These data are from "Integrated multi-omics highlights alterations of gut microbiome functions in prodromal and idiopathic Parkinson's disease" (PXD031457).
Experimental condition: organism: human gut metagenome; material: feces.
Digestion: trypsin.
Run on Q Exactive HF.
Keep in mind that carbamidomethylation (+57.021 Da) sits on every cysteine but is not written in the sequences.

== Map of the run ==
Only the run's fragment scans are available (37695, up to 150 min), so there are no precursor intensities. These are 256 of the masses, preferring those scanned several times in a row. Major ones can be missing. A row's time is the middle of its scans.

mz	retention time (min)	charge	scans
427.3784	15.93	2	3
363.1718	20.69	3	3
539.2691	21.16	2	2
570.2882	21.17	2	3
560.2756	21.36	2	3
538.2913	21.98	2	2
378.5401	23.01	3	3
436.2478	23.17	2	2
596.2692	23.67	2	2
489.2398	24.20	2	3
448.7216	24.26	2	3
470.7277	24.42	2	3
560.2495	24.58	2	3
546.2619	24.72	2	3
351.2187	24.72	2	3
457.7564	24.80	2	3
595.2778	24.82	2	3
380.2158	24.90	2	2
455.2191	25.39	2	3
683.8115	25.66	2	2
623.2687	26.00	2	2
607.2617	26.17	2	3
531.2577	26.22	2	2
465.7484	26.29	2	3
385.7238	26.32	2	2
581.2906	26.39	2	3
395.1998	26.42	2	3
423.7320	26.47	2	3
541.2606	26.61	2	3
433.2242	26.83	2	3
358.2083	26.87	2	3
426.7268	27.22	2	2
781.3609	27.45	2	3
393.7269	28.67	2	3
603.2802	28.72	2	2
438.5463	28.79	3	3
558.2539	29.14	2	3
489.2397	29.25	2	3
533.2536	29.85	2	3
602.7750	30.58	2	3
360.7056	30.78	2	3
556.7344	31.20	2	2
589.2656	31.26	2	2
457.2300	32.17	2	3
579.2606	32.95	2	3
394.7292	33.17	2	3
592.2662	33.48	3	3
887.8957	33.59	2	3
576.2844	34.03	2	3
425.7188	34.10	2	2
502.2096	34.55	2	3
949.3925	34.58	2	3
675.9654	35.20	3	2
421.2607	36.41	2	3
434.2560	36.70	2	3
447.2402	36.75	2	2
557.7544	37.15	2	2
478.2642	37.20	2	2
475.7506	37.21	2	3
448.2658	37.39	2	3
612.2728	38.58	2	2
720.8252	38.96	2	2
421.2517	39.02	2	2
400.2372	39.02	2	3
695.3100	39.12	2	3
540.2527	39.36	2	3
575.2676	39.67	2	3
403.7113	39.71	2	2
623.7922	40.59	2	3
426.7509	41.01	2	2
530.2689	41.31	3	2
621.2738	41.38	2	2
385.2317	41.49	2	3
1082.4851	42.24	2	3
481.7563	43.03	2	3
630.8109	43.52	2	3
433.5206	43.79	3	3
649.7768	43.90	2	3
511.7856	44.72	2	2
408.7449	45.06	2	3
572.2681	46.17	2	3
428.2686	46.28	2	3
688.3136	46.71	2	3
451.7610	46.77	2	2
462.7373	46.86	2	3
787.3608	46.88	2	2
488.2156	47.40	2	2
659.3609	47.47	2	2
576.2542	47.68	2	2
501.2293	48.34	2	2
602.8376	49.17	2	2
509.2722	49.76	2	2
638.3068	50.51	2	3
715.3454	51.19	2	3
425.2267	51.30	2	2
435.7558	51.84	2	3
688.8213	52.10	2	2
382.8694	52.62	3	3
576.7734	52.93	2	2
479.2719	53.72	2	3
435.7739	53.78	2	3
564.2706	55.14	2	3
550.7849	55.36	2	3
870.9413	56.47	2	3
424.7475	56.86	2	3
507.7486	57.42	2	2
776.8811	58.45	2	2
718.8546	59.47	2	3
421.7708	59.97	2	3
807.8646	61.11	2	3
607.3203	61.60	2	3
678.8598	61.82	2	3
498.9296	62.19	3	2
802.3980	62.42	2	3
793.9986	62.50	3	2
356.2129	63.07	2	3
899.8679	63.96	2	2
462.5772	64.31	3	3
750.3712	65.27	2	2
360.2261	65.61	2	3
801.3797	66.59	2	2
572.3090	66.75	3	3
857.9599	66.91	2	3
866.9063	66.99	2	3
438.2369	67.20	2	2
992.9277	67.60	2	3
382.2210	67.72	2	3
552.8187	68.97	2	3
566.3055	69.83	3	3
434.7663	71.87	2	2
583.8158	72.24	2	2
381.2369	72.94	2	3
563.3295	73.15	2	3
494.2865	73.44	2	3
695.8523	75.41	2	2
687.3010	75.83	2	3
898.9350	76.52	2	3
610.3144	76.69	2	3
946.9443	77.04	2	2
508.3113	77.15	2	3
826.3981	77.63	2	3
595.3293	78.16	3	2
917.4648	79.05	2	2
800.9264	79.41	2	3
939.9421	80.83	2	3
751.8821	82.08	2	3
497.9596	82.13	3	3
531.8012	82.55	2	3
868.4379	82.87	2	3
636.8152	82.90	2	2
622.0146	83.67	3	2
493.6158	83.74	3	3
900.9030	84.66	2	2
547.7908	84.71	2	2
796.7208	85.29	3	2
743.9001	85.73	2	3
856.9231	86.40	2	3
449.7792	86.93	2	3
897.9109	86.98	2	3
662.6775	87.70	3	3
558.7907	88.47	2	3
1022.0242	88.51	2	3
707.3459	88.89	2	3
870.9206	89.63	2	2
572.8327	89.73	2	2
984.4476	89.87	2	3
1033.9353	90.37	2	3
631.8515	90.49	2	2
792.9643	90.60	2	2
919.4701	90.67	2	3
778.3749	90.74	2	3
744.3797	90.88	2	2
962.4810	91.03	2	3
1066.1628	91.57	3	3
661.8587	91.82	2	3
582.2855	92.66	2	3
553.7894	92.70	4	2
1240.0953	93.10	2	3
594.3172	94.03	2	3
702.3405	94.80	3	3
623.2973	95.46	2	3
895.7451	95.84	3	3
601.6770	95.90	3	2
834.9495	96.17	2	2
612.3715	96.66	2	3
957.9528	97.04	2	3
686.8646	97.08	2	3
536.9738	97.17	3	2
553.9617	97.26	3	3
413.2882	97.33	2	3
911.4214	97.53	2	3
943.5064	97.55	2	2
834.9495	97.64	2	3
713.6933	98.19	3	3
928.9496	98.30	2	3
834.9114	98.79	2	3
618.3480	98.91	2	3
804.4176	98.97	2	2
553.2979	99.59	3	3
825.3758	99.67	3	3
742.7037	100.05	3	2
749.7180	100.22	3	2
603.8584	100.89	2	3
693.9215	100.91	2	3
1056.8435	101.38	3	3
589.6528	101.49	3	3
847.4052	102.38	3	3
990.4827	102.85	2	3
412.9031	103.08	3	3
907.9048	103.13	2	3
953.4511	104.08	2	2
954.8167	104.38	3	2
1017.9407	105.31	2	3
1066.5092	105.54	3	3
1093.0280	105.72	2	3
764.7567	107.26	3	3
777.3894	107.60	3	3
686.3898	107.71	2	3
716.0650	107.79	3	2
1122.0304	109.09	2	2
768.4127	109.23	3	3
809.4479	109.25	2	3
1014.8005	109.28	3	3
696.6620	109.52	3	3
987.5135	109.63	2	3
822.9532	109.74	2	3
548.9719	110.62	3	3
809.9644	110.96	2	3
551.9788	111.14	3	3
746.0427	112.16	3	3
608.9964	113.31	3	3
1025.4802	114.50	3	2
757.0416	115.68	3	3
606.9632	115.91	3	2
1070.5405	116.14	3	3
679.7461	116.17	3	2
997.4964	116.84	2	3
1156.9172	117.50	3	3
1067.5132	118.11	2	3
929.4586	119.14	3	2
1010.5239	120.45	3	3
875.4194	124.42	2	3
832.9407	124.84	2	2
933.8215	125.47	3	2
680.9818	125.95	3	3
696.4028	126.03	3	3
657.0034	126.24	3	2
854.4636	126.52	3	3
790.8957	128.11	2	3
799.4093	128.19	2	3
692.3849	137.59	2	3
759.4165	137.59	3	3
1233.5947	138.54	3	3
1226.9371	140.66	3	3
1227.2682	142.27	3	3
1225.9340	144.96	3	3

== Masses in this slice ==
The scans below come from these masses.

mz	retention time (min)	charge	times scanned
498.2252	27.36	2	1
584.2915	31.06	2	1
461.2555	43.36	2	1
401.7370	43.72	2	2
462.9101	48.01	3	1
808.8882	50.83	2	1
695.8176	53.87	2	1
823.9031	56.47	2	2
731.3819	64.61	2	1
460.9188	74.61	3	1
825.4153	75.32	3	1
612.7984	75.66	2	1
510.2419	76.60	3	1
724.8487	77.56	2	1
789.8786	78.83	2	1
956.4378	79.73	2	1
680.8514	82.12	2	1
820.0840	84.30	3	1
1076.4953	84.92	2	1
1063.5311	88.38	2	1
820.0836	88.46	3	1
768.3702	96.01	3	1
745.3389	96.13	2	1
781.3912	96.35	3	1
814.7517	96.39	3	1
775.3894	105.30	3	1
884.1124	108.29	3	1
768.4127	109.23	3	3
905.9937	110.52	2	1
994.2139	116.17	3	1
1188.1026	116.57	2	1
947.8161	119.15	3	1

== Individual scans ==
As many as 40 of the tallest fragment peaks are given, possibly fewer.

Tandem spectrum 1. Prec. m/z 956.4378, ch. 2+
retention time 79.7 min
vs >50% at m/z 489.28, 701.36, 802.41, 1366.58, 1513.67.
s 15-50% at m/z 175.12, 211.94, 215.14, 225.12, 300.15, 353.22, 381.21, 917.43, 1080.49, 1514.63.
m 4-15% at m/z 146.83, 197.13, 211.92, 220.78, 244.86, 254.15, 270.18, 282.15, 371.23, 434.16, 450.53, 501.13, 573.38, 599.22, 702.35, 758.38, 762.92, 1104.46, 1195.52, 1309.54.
What each peak is: 175.12 [y1+] | 489.28 [y5+] | 701.36 [y7+] | 802.41 [y8+] | 917.43 [y9+] | 1080.49 [y10+] | 1195.52 [y11+] | 1366.58 [y13+] | 1513.67 [y14+] | 300.15 [b3+] | 225.12 [b2-H2O+] | 282.15 [b3-H2O+] | 381.21 [b4-H2O+] | 215.14 [a2+] | 270.18 [int(LGV)] | 434.16 [int(FGND)]
What it could be:
  ELGVFGNDYDTPDGTGVR (confidence 0.99)

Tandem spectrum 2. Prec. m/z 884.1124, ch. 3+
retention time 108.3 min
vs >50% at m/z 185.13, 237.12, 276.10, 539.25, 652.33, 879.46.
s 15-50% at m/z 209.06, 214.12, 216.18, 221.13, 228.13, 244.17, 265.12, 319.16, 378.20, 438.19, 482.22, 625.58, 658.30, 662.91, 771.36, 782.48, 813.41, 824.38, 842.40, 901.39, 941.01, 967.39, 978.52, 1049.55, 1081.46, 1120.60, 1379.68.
What each peak is: 319.16 [y3+] | 482.22 [y4+] | 539.25 [y5+] | 652.33 [y6+] | 879.46 [y8+] | 978.52 [y9+] | 1049.55 [y10+] | 1120.60 [y11+] | 185.13 [b2+] | 658.30 [b7+] | 842.40 [b9-H2O+] | 214.12 [int(VN)] | 228.13 [int(NI)]
What it could be:
  ALADTDATTIIGGGDSAAAVNILGYGDK (confidence 0.90)

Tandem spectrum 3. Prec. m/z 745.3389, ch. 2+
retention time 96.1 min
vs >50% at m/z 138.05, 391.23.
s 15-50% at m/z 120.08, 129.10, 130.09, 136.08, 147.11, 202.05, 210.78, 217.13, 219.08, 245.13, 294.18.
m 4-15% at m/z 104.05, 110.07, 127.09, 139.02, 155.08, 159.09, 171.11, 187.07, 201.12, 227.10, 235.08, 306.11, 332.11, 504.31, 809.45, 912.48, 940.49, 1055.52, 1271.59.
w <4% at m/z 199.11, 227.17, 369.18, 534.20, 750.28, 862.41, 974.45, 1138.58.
What each peak is: 147.11 [y1+] | 294.18 [y2+] | 391.23 [y3+] | 504.31 [y4+] | 809.45 [y7+] | 940.49 [y8+] | 1055.52 [y9+] | 235.08 [b2+] | 306.11 [b3+] | 129.10 [y1-H2O+] | 130.09 [y1-NH3+] | 104.05 [imm M] | 120.08 [imm F]
What it could be:
  SM(ox)AEDMGFTIPFK (confidence 0.98)

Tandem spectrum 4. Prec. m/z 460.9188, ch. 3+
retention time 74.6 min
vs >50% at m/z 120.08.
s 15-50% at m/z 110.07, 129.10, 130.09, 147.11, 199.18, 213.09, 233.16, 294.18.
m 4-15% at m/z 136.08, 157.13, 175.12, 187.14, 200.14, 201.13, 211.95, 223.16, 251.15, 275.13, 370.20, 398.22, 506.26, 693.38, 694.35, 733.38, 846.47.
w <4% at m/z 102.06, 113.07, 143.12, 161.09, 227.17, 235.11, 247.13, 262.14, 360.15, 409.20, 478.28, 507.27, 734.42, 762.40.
What each peak is: none made
What it could be: unidentified

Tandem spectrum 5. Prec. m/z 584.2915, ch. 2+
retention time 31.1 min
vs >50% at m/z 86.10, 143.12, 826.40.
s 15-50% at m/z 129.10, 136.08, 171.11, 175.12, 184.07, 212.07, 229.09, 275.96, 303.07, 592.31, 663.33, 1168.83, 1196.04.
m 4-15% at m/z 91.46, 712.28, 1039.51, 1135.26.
What each peak is: 175.12 [y1+] | 592.31 [y6+] | 663.33 [y7+] | 826.40 [y8+] | 229.09 [b2+] | 212.07 [b2-NH3+] | 86.10 [imm L/I] | 136.08 [imm Y]
What it could be:
  NNLYATGTTGR (confidence 0.99)

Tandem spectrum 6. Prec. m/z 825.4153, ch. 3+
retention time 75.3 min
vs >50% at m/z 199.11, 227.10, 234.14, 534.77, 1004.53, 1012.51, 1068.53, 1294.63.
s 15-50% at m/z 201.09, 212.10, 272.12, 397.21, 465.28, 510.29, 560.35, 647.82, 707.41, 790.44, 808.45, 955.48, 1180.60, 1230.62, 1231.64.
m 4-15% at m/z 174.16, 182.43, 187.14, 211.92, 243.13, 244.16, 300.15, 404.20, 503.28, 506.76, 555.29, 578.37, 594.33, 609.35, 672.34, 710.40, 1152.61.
What each peak is: 234.14 [y2+] | 397.21 [y3+] | 199.11 [y3++] | 510.29 [y4+] | 609.35 [y5+] | 710.40 [y6+] | 1068.53 [y9+] | 534.77 [y9++] | 1294.63 [y11+] | 647.82 [y11++] | 465.28 [b4+] | 578.37 [b5+] | 707.41 [b6+] | 808.45 [b7+] | 955.48 [b8+] | 1012.51 [b9+] | 506.76 [b9++] | 555.29 [b10++] | 1180.60 [b11+] | 1004.53 [y9-CH4SO+] | 1230.62 [y11-CH4SO+] | 560.35 [b5-H2O+] | 790.44 [b7-H2O+] | 212.10 [int(PN)] | 227.10 [int(PE)] | 243.13 [int(LE)] | 672.34 [int(PNM(ox)TVL)]
What it could be:
  ILHTLETM(ox)GPAPEPNM(ox)TVLYSK (confidence 0.99)

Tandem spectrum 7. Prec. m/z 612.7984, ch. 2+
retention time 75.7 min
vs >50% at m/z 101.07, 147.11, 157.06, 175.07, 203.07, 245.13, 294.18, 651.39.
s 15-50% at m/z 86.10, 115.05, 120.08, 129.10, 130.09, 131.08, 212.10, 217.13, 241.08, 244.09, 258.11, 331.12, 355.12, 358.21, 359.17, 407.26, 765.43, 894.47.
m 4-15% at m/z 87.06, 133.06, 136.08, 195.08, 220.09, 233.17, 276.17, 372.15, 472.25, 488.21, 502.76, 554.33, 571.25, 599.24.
What each peak is: 147.11 [y1+] | 294.18 [y2+] | 407.26 [y3+] | 554.33 [y4+] | 651.39 [y5+] | 765.43 [y6+] | 894.47 [y7+] | 203.07 [b2+] | 331.12 [b3+] | 129.10 [y1-H2O+] | 130.09 [y1-NH3+] | 276.17 [y2-H2O+] | 502.76 [y8-H2O++] | 175.07 [a2+] | 212.10 [int(NP)] | 217.13 [int(PF-CO)] | 244.09 [int(DQ)] | 245.13 [int(PF)] | 258.11 [int(QE)] | 358.21 [int(PFI)] | 359.17 [int(NPF)] | 372.15 [int(QEN)] | 472.25 [int(NPFI)] | 488.21 [int(ENPF)] | 86.10 [imm L/I] | 87.06 [imm N] | 101.07 [imm Q] | 120.08 [imm F]
What it could be:
  SDQENPFIFK (confidence 0.99)

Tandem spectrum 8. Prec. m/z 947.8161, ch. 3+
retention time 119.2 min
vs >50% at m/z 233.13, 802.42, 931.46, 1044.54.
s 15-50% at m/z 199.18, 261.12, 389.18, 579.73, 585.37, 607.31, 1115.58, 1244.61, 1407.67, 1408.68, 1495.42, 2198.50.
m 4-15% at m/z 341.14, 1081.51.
What each peak is: 585.37 [y5+] | 802.42 [y7+] | 931.46 [y8+] | 1044.54 [y9+] | 1115.58 [y10+] | 1244.61 [y11+] | 1407.67 [y12+] | 199.18 [a2+] | 233.13 [int(PY-CO)] | 261.12 [int(PY)] | 389.18 [int(PYQ)] | 1408.68 [y12+ isotope]
What it could be:
  ILPYQQGDFEKLYEALEGCPVTIR picked at isotope +2 (confidence 0.85)

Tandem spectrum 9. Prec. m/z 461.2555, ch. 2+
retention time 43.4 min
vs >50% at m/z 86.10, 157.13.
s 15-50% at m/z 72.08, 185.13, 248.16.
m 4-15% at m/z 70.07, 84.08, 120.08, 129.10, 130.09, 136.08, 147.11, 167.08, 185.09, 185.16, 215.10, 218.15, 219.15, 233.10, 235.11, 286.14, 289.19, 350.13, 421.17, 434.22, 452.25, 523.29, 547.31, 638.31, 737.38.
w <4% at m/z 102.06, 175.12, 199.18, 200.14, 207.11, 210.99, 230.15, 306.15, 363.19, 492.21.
What each peak is: 147.11 [y1+] | 218.15 [y2+] | 289.19 [y3+] | 452.25 [y4+] | 523.29 [y5+] | 638.31 [y6+] | 737.38 [y7+] | 185.13 [b2+] | 129.10 [y1-H2O+] | 130.09 [y1-NH3+] | 200.14 [y2-H2O+] | 157.13 [a2+] | 207.11 [int(AY-CO)] | 215.10 [int(VD)] | 235.11 [int(AY)] | 286.14 [int(VDA)] | 306.15 [int(AYA)] | 350.13 [int(DAY)] | 72.08 [imm V] | 84.08 [imm K-NH3] | 86.10 [imm L/I] | 136.08 [imm Y]
What it could be:
  ALVDAYAAK (confidence 0.99)

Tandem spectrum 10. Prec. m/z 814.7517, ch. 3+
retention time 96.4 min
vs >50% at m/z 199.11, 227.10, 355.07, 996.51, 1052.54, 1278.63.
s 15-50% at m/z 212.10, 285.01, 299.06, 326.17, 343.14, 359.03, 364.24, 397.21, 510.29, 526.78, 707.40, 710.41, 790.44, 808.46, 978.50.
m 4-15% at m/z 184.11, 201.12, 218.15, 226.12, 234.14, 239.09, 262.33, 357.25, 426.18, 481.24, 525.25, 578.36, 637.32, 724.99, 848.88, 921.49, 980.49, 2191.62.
Compared with scan 6, the neutral mass is about 31.99 Da lighter. Recurring here: scan 6's b5+, b6+, b7+, y2+, y3+, y3++, y4+ and y6+.
What each peak is: 234.14 [y2+] | 397.21 [y3+] | 199.11 [y3++] | 510.29 [y4+] | 710.41 [y6+] | 1052.54 [y9+] | 526.78 [y9++] | 1278.63 [y11+] | 364.24 [b3+] | 578.36 [b5+] | 707.40 [b6+] | 808.46 [b7+] | 996.51 [b9+] | 980.49 [y18-H2O++] | 790.44 [b7-H2O+] | 921.49 [b8-H2O+] | 978.50 [b9-H2O+] | 184.11 [int(PN-CO)] | 201.12 [int(TV)] | 212.10 [int(PN)] | 226.12 [int(GPA)] | 227.10 [int(PE)] | 343.14 [int(PNM)] | 481.24 [int(HTLE)]
What it could be:
  ILHTLETMGPAPEPNMTVLYSK (confidence 0.99)

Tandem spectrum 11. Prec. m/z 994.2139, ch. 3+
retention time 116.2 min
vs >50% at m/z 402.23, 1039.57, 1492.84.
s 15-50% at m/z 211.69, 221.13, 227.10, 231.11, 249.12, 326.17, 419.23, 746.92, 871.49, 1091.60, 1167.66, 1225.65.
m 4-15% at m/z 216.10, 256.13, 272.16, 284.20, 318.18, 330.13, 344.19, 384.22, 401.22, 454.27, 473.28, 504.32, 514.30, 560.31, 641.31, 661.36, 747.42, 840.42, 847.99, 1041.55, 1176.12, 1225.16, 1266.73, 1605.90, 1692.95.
What each peak is: 402.23 [y4+] | 473.28 [y5+] | 560.31 [y6+] | 661.36 [y7+] | 871.49 [y9+] | 1039.57 [y11+] | 1167.66 [y12+] | 1266.73 [y13+] | 1492.84 [y15+] | 746.92 [y15++] | 1605.90 [y16+] | 1692.95 [y17+] | 1225.16 [y24++] | 249.12 [b2+] | 419.23 [b4+] | 384.22 [y4-H2O+] | 231.11 [b2-H2O+] | 344.19 [b3-H2O+] | 401.22 [b4-H2O+] | 514.30 [b5-H2O+] | 221.13 [a2+] | 216.10 [int(TN)] | 227.10 [int(PE)] | 256.13 [int(SAP)] | 272.16 [int(TIG)] | 284.20 [int(IGI)] | 326.17 [int(PEV)] | 454.27 [int(PEVK)]
What it could be:
  FTIGIVDDVTNLSLPEVKPAPITSAPGTK (confidence 0.99)

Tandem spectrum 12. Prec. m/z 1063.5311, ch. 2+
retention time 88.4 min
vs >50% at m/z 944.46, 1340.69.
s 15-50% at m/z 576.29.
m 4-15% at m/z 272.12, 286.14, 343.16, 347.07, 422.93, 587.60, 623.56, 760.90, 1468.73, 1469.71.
What each peak is: 576.29 [y5+] | 944.46 [y9+] | 1340.69 [y13+] | 1468.73 [y15+] | 272.12 [b3+] | 343.16 [b4+] | 286.14 [int(VDA)]
What it could be:
  GVDAVDTGAPISVPVGDACLGR (confidence 0.90)

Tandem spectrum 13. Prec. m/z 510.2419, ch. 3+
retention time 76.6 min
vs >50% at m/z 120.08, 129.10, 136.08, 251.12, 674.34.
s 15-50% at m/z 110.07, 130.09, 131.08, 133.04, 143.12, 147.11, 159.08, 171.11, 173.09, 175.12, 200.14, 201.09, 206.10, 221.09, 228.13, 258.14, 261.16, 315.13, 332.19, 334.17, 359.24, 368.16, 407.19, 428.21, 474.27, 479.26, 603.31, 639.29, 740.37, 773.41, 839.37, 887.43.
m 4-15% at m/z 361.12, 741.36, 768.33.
What each peak is: 147.11 [y1+] | 261.16 [y2+] | 131.08 [y2++] | 332.19 [y3+] | 479.26 [y4+] | 639.29 [y5+] | 768.33 [y6+] | 839.37 [y7+] | 201.09 [b2+] | 315.13 [b3+] | 428.21 [b4+] | 129.10 [y1-H2O+] | 130.09 [y1-NH3+] | 173.09 [a2+] | 143.12 [int(VA-CO)] | 171.11 [int(VA)] | 200.14 [int(NL-CO)] | 228.13 [int(NL)] | 334.17 [int(YVA)] | 361.12 [int(AEC)] | 120.08 [imm F] | 133.04 [imm C(cam)] | 136.08 [imm Y]
What it could be:
  AENLYVAECFANK (confidence 0.99)

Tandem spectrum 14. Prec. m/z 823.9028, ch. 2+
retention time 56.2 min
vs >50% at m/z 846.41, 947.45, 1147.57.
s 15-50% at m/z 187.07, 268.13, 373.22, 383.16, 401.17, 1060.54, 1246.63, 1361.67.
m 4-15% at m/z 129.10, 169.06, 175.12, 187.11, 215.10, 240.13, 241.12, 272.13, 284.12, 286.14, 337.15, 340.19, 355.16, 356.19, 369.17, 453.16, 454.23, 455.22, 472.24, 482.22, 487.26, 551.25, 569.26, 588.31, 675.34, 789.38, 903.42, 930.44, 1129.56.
What each peak is: 175.12 [y1+] | 373.22 [y3+] | 487.26 [y4+] | 588.31 [y5+] | 675.34 [y6+] | 789.38 [y7+] | 846.41 [y8+] | 947.45 [y9+] | 1060.54 [y10+] | 1147.57 [y11+] | 1246.63 [y12+] | 1361.67 [y13+] | 187.07 [b2+] | 286.14 [b3+] | 401.17 [b4+] | 356.19 [y3-NH3+] | 1129.56 [y11-H2O+] | 169.06 [b2-H2O+] | 268.13 [b3-H2O+] | 383.16 [b4-H2O+] | 482.22 [b5-H2O+] | 569.26 [b6-H2O+] | 187.11 [int(VS)] | 215.10 [int(VD)] | 272.13 [int(GVD)]
What it could be:
  EGVDVSITGNSTNPTR (confidence 0.99)

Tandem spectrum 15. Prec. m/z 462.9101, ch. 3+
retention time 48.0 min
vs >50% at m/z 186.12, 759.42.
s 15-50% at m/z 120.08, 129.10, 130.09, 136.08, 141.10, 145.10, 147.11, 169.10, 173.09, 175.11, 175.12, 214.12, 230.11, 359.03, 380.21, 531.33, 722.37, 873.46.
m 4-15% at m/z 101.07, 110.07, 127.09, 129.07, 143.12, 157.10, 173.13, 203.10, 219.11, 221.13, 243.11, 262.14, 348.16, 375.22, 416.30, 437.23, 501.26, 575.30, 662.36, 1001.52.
What each peak is: 175.12 [y1+] | 416.30 [y3+] | 531.33 [y4+] | 662.36 [y5+] | 759.42 [y6+] | 380.21 [y6++] | 873.46 [y7+] | 437.23 [y7++] | 1001.52 [y9+] | 501.26 [y9++] | 214.12 [b2+] | 186.12 [a2+] | 230.11 [int(TAG)] | 243.11 [int(GAN)]
What it could be:
  NVTAGANPMDLKR (confidence 0.99)

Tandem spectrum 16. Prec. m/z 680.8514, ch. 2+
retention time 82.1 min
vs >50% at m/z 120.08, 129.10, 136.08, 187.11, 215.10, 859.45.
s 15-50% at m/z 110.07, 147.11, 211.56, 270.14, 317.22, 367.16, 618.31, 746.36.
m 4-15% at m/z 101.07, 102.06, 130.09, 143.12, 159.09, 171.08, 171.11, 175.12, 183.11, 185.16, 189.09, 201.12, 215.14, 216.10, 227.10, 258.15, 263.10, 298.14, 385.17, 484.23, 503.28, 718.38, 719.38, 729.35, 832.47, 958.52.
What each peak is: 147.11 [y1+] | 317.22 [y3+] | 503.28 [y5+] | 618.31 [y6+] | 746.36 [y7+] | 859.45 [y8+] | 958.52 [y9+] | 215.10 [b2+] | 129.10 [y1-H2O+] | 130.09 [y1-NH3+] | 729.35 [y7-NH3+] | 298.14 [b3-H2O+] | 385.17 [b4-H2O+] | 484.23 [b5-H2O+] | 187.11 [a2+] | 143.12 [int(GL-CO)] | 171.08 [int(TS-H2O)] | 171.11 [int(GL)] | 183.11 [int(VT-H2O)] | 189.09 [int(TS)] | 201.12 [int(VT)] | 101.07 [imm Q]
What it could be:
  DVTSVIQDADGLK (confidence 0.99)

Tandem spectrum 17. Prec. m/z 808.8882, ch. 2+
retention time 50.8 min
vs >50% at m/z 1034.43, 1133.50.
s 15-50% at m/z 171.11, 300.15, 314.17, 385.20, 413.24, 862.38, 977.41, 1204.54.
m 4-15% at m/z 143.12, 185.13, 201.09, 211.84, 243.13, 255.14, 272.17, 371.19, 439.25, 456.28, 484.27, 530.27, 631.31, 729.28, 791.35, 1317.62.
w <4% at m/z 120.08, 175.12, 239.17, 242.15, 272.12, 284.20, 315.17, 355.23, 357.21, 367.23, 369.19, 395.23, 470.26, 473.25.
What each peak is: 175.12 [y1+] | 272.17 [y2+] | 473.25 [y4+] | 530.27 [y5+] | 631.31 [y6+] | 791.35 [y7+] | 862.38 [y8+] | 977.41 [y9+] | 1034.43 [y10+] | 1133.50 [y11+] | 1204.54 [y12+] | 1317.62 [y13+] | 171.11 [b2+] | 300.15 [b3+] | 413.24 [b4+] | 484.27 [b5+] | 255.14 [y2-NH3+] | 369.19 [y3-NH3+] | 395.23 [b4-H2O+] | 143.12 [a2+] | 456.28 [a5+] | 185.13 [int(LA)] | 201.09 [int(AE)] | 243.13 [int(EL)] | 272.12 [int(VGD)] | 284.20 [int(LAV)] | 314.17 [int(AEL)]
What it could be:
  VAELAVGDACTGSNPR (confidence 0.99)

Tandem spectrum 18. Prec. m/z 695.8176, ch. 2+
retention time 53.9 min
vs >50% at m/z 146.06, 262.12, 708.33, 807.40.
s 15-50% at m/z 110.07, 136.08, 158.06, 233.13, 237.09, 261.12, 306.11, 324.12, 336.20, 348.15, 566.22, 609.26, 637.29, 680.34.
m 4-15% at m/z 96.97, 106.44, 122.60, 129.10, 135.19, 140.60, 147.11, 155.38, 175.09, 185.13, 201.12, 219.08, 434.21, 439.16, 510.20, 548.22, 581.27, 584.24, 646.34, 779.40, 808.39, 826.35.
What each peak is: none made
What it could be: unknown

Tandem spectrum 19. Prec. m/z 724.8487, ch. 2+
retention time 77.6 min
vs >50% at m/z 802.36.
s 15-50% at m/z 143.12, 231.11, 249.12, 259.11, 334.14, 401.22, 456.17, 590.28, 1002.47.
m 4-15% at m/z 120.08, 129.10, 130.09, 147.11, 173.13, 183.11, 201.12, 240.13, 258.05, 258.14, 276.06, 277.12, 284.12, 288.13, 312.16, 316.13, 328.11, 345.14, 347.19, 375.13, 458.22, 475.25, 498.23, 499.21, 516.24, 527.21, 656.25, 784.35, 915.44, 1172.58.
What each peak is: 147.11 [y1+] | 347.19 [y3+] | 475.25 [y4+] | 590.28 [y5+] | 802.36 [y7+] | 915.44 [y8+] | 458.22 [y8++] | 1002.47 [y9+] | 1172.58 [y11+] | 277.12 [b2+] | 334.14 [b3+] | 129.10 [y1-H2O+] | 130.09 [y1-NH3+] | 258.14 [y2-H2O+] | 784.35 [y7-H2O+] | 259.11 [b2-H2O+] | 316.13 [b3-H2O+] | 516.24 [b5-H2O+] | 249.12 [a2+] | 173.13 [int(IS-CO)] | 183.11 [int(IS-H2O)] | 201.12 [int(IS)] | 328.11 [int(PDD)] | 456.17 [int(PDDQ)] | 527.21 [int(PDDQA)] | 656.25 [int(PDDQAE)] | 120.08 [imm F]
What it could be:
  EFGISIPDDQAEK (confidence 0.99)

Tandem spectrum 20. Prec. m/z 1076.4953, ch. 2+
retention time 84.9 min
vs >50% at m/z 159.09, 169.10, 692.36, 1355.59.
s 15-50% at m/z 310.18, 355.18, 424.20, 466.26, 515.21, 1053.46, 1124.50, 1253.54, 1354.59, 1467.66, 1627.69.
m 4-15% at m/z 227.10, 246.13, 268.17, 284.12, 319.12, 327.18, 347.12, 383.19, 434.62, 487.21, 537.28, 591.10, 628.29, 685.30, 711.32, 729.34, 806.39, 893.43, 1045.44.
What each peak is: 310.18 [y2+] | 466.26 [y4+] | 692.36 [y6+] | 806.39 [y7+] | 893.43 [y8+] | 1053.46 [y9+] | 1124.50 [y10+] | 1253.54 [y11+] | 1354.59 [y12+] | 1467.66 [y13+] | 1627.69 [y14+] | 268.17 [b3+] | 685.30 [b6+] | 169.10 [int(AP)] | 227.10 [int(PE)] | 284.12 [int(PEG)] | 319.12 [int(WC-CO)] | 347.12 [int(WC)] | 355.18 [int(PAW)] | 383.19 [int(PEGV)] | 515.21 [int(PAWC)] | 628.29 [int(PAWCI)] | 729.34 [int(PAWCIT)] | 159.09 [imm W] | 1355.59 [y12+ isotope]
What it could be:
  VAPAWCITEACSNPEGVYK (confidence 0.99)

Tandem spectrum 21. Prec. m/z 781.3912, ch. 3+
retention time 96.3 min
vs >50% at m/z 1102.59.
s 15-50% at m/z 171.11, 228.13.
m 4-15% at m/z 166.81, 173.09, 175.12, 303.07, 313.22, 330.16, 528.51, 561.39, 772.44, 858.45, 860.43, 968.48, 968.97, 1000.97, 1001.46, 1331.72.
What each peak is: 175.12 [y1+] | 1102.59 [y10+] | 1331.72 [y12+] | 171.11 [b2+] | 228.13 [b3+] | 330.16 [int(SEL)]
What it could be:
  GLGLGADDYM(ox)TKPFSPSELVAR picked at isotope +2 (confidence 0.90)

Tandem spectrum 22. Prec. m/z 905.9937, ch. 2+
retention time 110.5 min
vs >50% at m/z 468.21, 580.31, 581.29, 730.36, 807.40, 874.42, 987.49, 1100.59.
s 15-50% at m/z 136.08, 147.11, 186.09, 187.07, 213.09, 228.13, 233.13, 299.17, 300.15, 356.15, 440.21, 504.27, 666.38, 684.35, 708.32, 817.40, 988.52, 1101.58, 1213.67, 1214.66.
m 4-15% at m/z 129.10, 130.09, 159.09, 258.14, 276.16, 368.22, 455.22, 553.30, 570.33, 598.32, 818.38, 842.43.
What each peak is: 147.11 [y1+] | 276.16 [y2+] | 504.27 [y4+] | 730.36 [y6+] | 817.40 [y7+] | 874.42 [y8+] | 987.49 [y9+] | 1100.59 [y10+] | 1213.67 [y11+] | 187.07 [b2+] | 300.15 [b3+] | 598.32 [b6+] | 129.10 [y1-H2O+] | 130.09 [y1-NH3+] | 258.14 [y2-H2O+] | 468.21 [b5-NH3+] | 580.31 [b6-H2O+] | 581.29 [b6-NH3+] | 186.09 [int(AN)] | 228.13 [int(NL)] | 299.17 [int(LAN)] | 356.15 [int(PEE)]
What it could be:
  EGLANLIILGSPEEVEK (confidence 0.99)

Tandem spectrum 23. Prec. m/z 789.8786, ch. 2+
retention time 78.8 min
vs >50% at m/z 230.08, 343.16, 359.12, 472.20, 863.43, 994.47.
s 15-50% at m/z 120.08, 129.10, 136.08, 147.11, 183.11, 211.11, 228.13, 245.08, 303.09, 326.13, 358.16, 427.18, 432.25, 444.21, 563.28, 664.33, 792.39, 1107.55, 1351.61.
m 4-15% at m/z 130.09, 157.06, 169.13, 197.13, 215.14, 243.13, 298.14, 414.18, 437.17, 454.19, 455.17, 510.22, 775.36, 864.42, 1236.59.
What each peak is: 147.11 [y1+] | 432.25 [y4+] | 563.28 [y5+] | 664.33 [y6+] | 792.39 [y7+] | 863.43 [y8+] | 994.47 [y9+] | 1107.55 [y10+] | 1236.59 [y11+] | 1351.61 [y12+] | 228.13 [b2+] | 343.16 [b3+] | 472.20 [b4+] | 129.10 [y1-H2O+] | 130.09 [y1-NH3+] | 775.36 [y7-NH3+] | 211.11 [b2-NH3+] | 326.13 [b3-NH3+] | 454.19 [b4-H2O+] | 455.17 [b4-NH3+] | 444.21 [a4+] | 215.14 [int(EI-CO)] | 230.08 [int(ND)] | 243.13 [int(EI)] | 245.08 [int(DE)] | 358.16 [int(DEI)] | 359.12 [int(NDE)]
What it could be:
  INDEIMAQTMEGVK (confidence 0.99)

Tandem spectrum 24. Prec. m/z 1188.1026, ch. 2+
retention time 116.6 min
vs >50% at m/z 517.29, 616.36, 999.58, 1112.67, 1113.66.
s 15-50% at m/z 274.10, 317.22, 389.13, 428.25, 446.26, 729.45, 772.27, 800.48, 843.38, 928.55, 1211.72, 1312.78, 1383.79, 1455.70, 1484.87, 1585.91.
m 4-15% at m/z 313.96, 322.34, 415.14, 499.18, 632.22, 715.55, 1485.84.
What each peak is: 317.22 [y3+] | 800.48 [y8+] | 928.55 [y9+] | 999.58 [y10+] | 1112.67 [y11+] | 1211.72 [y12+] | 1312.78 [y13+] | 1484.87 [y15+] | 1585.91 [y16+] | 274.10 [b3+] | 389.13 [b4+] | 632.22 [b7+] | 499.18 [b6-H2O+] | 772.27 [b9-H2O+]
What it could be:
  TGDDAGDGTTTATVLAQS(fo)IVGVGLK (confidence 0.80)

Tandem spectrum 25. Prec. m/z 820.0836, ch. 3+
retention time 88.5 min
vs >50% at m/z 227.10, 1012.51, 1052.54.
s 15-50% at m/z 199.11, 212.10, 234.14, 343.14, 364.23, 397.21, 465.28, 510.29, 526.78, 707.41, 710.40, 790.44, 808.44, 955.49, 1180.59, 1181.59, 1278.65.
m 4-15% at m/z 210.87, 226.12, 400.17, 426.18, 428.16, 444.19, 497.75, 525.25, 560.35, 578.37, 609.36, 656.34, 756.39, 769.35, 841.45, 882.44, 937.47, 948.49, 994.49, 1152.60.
Against scan 6, the neutral mass is about 16.00 Da lighter. Recurring here: scan 6's b9+, b11+, y2+, y3+, y3++, y4+, y5+ and y6+. Shifted by that mass, divided by the ion's charge: scan 6's y9+ to 1052.54, y9++ to 526.78, y11+ to 1278.65.
What each peak is: 234.14 [y2+] | 397.21 [y3+] | 199.11 [y3++] | 510.29 [y4+] | 609.36 [y5+] | 710.40 [y6+] | 841.45 [y7+] | 1052.54 [y9+] | 526.78 [y9++] | 1181.59 [y10+] | 1278.65 [y11+] | 364.23 [b3+] | 465.28 [b4+] | 578.37 [b5+] | 707.41 [b6+] | 808.44 [b7+] | 955.49 [b8+] | 1012.51 [b9+] | 1180.59 [b11+] | 560.35 [b5-H2O+] | 790.44 [b7-H2O+] | 937.47 [b8-H2O+] | 994.49 [b9-H2O+] | 497.75 [b9-H2O++] | 212.10 [int(PN)] | 226.12 [int(GPA)] | 227.10 [int(PE)] | 343.14 [int(PNM)] | 444.19 [int(PNMT)] | 656.34 [int(PNMTVL)]
What it could be:
  ILHTLETM(ox)GPAPEPNMTVLYSK (confidence 0.99)

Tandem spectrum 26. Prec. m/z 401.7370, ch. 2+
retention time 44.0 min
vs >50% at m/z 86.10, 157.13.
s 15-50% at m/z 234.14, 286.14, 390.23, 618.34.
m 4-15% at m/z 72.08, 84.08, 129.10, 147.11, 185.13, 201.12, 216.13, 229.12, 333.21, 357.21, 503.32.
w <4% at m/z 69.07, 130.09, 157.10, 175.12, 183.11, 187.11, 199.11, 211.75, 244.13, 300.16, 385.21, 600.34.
What each peak is: 147.11 [y1+] | 234.14 [y2+] | 333.21 [y3+] | 390.23 [y4+] | 503.32 [y5+] | 618.34 [y6+] | 185.13 [b2+] | 300.16 [b3+] | 129.10 [y1-H2O+] | 130.09 [y1-NH3+] | 216.13 [y2-H2O+] | 187.11 [y4-NH3++] | 600.34 [y6-H2O+] | 357.21 [y7-H2O++] | 157.13 [a2+] | 157.10 [int(GV)] | 201.12 [int(ID-CO)] | 229.12 [int(ID)] | 244.13 [int(GVS)] | 286.14 [int(DLG)] | 385.21 [int(DLGV)] | 72.08 [imm V] | 84.08 [imm K-NH3] | 86.10 [imm L/I]
What it could be:
  AIDLGVSK (confidence 0.99)

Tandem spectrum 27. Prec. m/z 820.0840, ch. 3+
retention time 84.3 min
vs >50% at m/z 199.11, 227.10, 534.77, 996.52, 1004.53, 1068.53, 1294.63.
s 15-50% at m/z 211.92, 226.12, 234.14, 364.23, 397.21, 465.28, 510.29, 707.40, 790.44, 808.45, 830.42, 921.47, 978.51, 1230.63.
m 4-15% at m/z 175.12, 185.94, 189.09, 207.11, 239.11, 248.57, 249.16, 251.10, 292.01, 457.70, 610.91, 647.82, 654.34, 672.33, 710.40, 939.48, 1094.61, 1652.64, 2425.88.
The same precursor as scan 25, but 4 min earlier. A modification may sit on another residue here, which would move the fragments between the two sites. Recurring here: that scan's b4+, b6+, b7+, y2+, y3+, y3++, y4+ and y6+.
What each peak is: 234.14 [y2+] | 397.21 [y3+] | 199.11 [y3++] | 510.29 [y4+] | 710.40 [y6+] | 1068.53 [y9+] | 534.77 [y9++] | 1294.63 [y11+] | 647.82 [y11++] | 364.23 [b3+] | 465.28 [b4+] | 707.40 [b6+] | 808.45 [b7+] | 939.48 [b8+] | 996.52 [b9+] | 1004.53 [y9-CH4SO+] | 1230.63 [y11-CH4SO+] | 790.44 [b7-H2O+] | 921.47 [b8-H2O+] | 978.51 [b9-H2O+] | 226.12 [int(GPA)] | 227.10 [int(PE)] | 672.33 [int(PNM(ox)TVL)]
What it could be:
  ILHTLETMGPAPEPNM(ox)TVLYSK (confidence 0.99)

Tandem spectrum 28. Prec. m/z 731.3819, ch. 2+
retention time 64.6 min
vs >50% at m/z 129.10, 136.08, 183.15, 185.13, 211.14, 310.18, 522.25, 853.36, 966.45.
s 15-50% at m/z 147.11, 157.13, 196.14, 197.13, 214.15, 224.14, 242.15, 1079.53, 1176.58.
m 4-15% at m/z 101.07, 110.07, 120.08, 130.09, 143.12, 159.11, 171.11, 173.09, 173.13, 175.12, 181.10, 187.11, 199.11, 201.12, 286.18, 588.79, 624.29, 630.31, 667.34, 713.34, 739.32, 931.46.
What each peak is: 147.11 [y1+] | 310.18 [y2+] | 624.29 [y5+] | 739.32 [y6+] | 853.36 [y7+] | 966.45 [y8+] | 1079.53 [y9+] | 1176.58 [y10+] | 588.79 [y10++] | 185.13 [b2+] | 286.18 [b3+] | 129.10 [y1-H2O+] | 130.09 [y1-NH3+] | 630.31 [y11-H2O++] | 157.13 [a2+] | 171.11 [int(TP-CO)] | 173.09 [int(AT)] | 181.10 [int(TP-H2O)] | 183.15 [int(PI-CO)] | 199.11 [int(TP)] | 211.14 [int(PI)] | 136.08 [imm Y]
What it could be:
  LATPIINDNAEYK (confidence 0.99)

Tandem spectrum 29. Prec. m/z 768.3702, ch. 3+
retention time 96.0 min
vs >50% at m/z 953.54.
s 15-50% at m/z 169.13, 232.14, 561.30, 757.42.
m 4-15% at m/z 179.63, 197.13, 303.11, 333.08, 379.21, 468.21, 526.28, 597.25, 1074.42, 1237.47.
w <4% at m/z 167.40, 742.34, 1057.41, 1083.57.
What each peak is: 232.14 [y2+] | 561.30 [y5+] | 757.42 [y7+] | 379.21 [y7++] | 953.54 [y9+] | 742.34 [b7+] | 1074.42 [b10+] | 1237.47 [b11+] | 468.21 [b5-NH3+] | 597.25 [b6-NH3+] | 169.13 [int(PV-CO)] | 197.13 [int(PV)]
What it could be:
  QAGLDEQGCDYIPVPVTIDGR (confidence 0.90)

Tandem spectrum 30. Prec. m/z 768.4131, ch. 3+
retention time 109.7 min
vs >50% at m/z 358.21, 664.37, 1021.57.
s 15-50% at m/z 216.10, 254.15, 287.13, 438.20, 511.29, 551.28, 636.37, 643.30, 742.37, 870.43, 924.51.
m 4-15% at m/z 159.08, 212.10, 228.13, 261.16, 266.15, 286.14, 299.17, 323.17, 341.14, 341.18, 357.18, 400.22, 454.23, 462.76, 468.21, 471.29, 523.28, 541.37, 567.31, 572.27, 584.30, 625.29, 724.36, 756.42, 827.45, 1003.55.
What each peak is: 261.16 [y2+] | 358.21 [y3+] | 471.29 [y4+] | 756.42 [y7+] | 827.45 [y8+] | 924.51 [y9+] | 462.76 [y9++] | 1021.57 [y10+] | 511.29 [y10++] | 159.08 [b2+] | 287.13 [b3+] | 400.22 [b4+] | 572.27 [b6+] | 643.30 [b7+] | 742.37 [b8+] | 870.43 [b9+] | 341.18 [y3-NH3+] | 1003.55 [y10-H2O+] | 625.29 [b7-H2O+] | 724.36 [b8-H2O+] | 212.10 [int(PN)] | 228.13 [int(VQ)] | 266.15 [int(PPA)] | 286.14 [int(LGD)] | 299.17 [int(QLG)] | 323.17 [int(PPAG)] | 357.18 [int(LGDA)] | 438.20 [int(PPAGD)] | 454.23 [int(PAGDI)] | 551.28 [int(PPAGDI)] | 567.31 [int(PAGDIL)]
What it could be:
  SAQLGDAVQLAS(fo)LPPAGDILPNK (confidence 0.85)

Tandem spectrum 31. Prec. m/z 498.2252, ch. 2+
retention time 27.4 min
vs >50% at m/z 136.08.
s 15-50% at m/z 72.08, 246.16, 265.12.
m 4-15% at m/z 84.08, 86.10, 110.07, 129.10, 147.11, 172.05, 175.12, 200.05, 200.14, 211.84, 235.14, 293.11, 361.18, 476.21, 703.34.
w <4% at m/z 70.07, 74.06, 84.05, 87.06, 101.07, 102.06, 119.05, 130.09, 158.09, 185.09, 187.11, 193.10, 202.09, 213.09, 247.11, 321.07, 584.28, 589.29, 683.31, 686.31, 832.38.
What each peak is: 175.12 [y1+] | 246.16 [y2+] | 361.18 [y3+] | 476.21 [y4+] | 589.29 [y5+] | 703.34 [y6+] | 832.38 [y7+] | 293.11 [b2+] | 158.09 [y1-NH3+] | 686.31 [y6-NH3+] | 265.12 [a2+] | 84.05 [imm E-H2O] | 86.10 [imm L/I] | 87.06 [imm N] | 102.06 [imm E] | 136.08 [imm Y]
What it could be:
  YENIDDAR (confidence 0.99)

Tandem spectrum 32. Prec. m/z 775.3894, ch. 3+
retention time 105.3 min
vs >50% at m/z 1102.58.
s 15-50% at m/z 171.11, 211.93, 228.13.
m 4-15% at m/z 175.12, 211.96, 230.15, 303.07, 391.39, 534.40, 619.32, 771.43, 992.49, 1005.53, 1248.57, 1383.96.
What each peak is: 175.12 [y1+] | 771.43 [y7+] | 1005.53 [y9+] | 1102.58 [y10+] | 992.49 [y18++] | 171.11 [b2+] | 228.13 [b3+] | 230.15 [int(TK)]
What it could be:
  GLGLGADDYMTKPFSPSELVAR (confidence 0.90)

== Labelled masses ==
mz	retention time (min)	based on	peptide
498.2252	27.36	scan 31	YENIDDAR
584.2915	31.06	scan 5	NNLYATGTTGR
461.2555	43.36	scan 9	ALVDAYAAK
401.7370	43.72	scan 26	AIDLGVSK
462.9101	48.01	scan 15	NVTAGANPMDLKR
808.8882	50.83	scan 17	VAELAVGDACTGSNPR
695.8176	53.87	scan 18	unassigned
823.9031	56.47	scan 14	EGVDVSITGNSTNPTR
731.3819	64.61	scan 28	LATPIINDNAEYK
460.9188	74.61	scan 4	unassigned
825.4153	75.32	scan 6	ILHTLETM(ox)GPAPEPNM(ox)TVLYSK
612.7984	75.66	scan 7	SDQENPFIFK
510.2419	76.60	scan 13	AENLYVAECFANK
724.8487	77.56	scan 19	EFGISIPDDQAEK
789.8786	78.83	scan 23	INDEIMAQTMEGVK
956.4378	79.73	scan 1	ELGVFGNDYDTPDGTGVR
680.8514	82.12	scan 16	DVTSVIQDADGLK
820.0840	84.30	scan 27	ILHTLETMGPAPEPNM(ox)TVLYSK
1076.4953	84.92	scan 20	VAPAWCITEACSNPEGVYK
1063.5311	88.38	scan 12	GVDAVDTGAPISVPVGDACLGR
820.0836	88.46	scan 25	ILHTLETM(ox)GPAPEPNMTVLYSK
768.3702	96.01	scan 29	QAGLDEQGCDYIPVPVTIDGR
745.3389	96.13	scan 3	SM(ox)AEDMGFTIPFK
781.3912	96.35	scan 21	GLGLGADDYM(ox)TKPFSPSELVAR picked at isotope +2
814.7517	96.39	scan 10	ILHTLETMGPAPEPNMTVLYSK
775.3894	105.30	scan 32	GLGLGADDYMTKPFSPSELVAR
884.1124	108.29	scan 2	ALADTDATTIIGGGDSAAAVNILGYGDK
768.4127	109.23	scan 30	SAQLGDAVQLAS(fo)LPPAGDILPNK
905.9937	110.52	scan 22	EGLANLIILGSPEEVEK
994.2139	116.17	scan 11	FTIGIVDDVTNLSLPEVKPAPITSAPGTK
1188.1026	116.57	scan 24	TGDDAGDGTTTATVLAQS(fo)IVGVGLK (uncertain)
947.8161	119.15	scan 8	ILPYQQGDFEKLYEALEGCPVTIR picked at isotope +2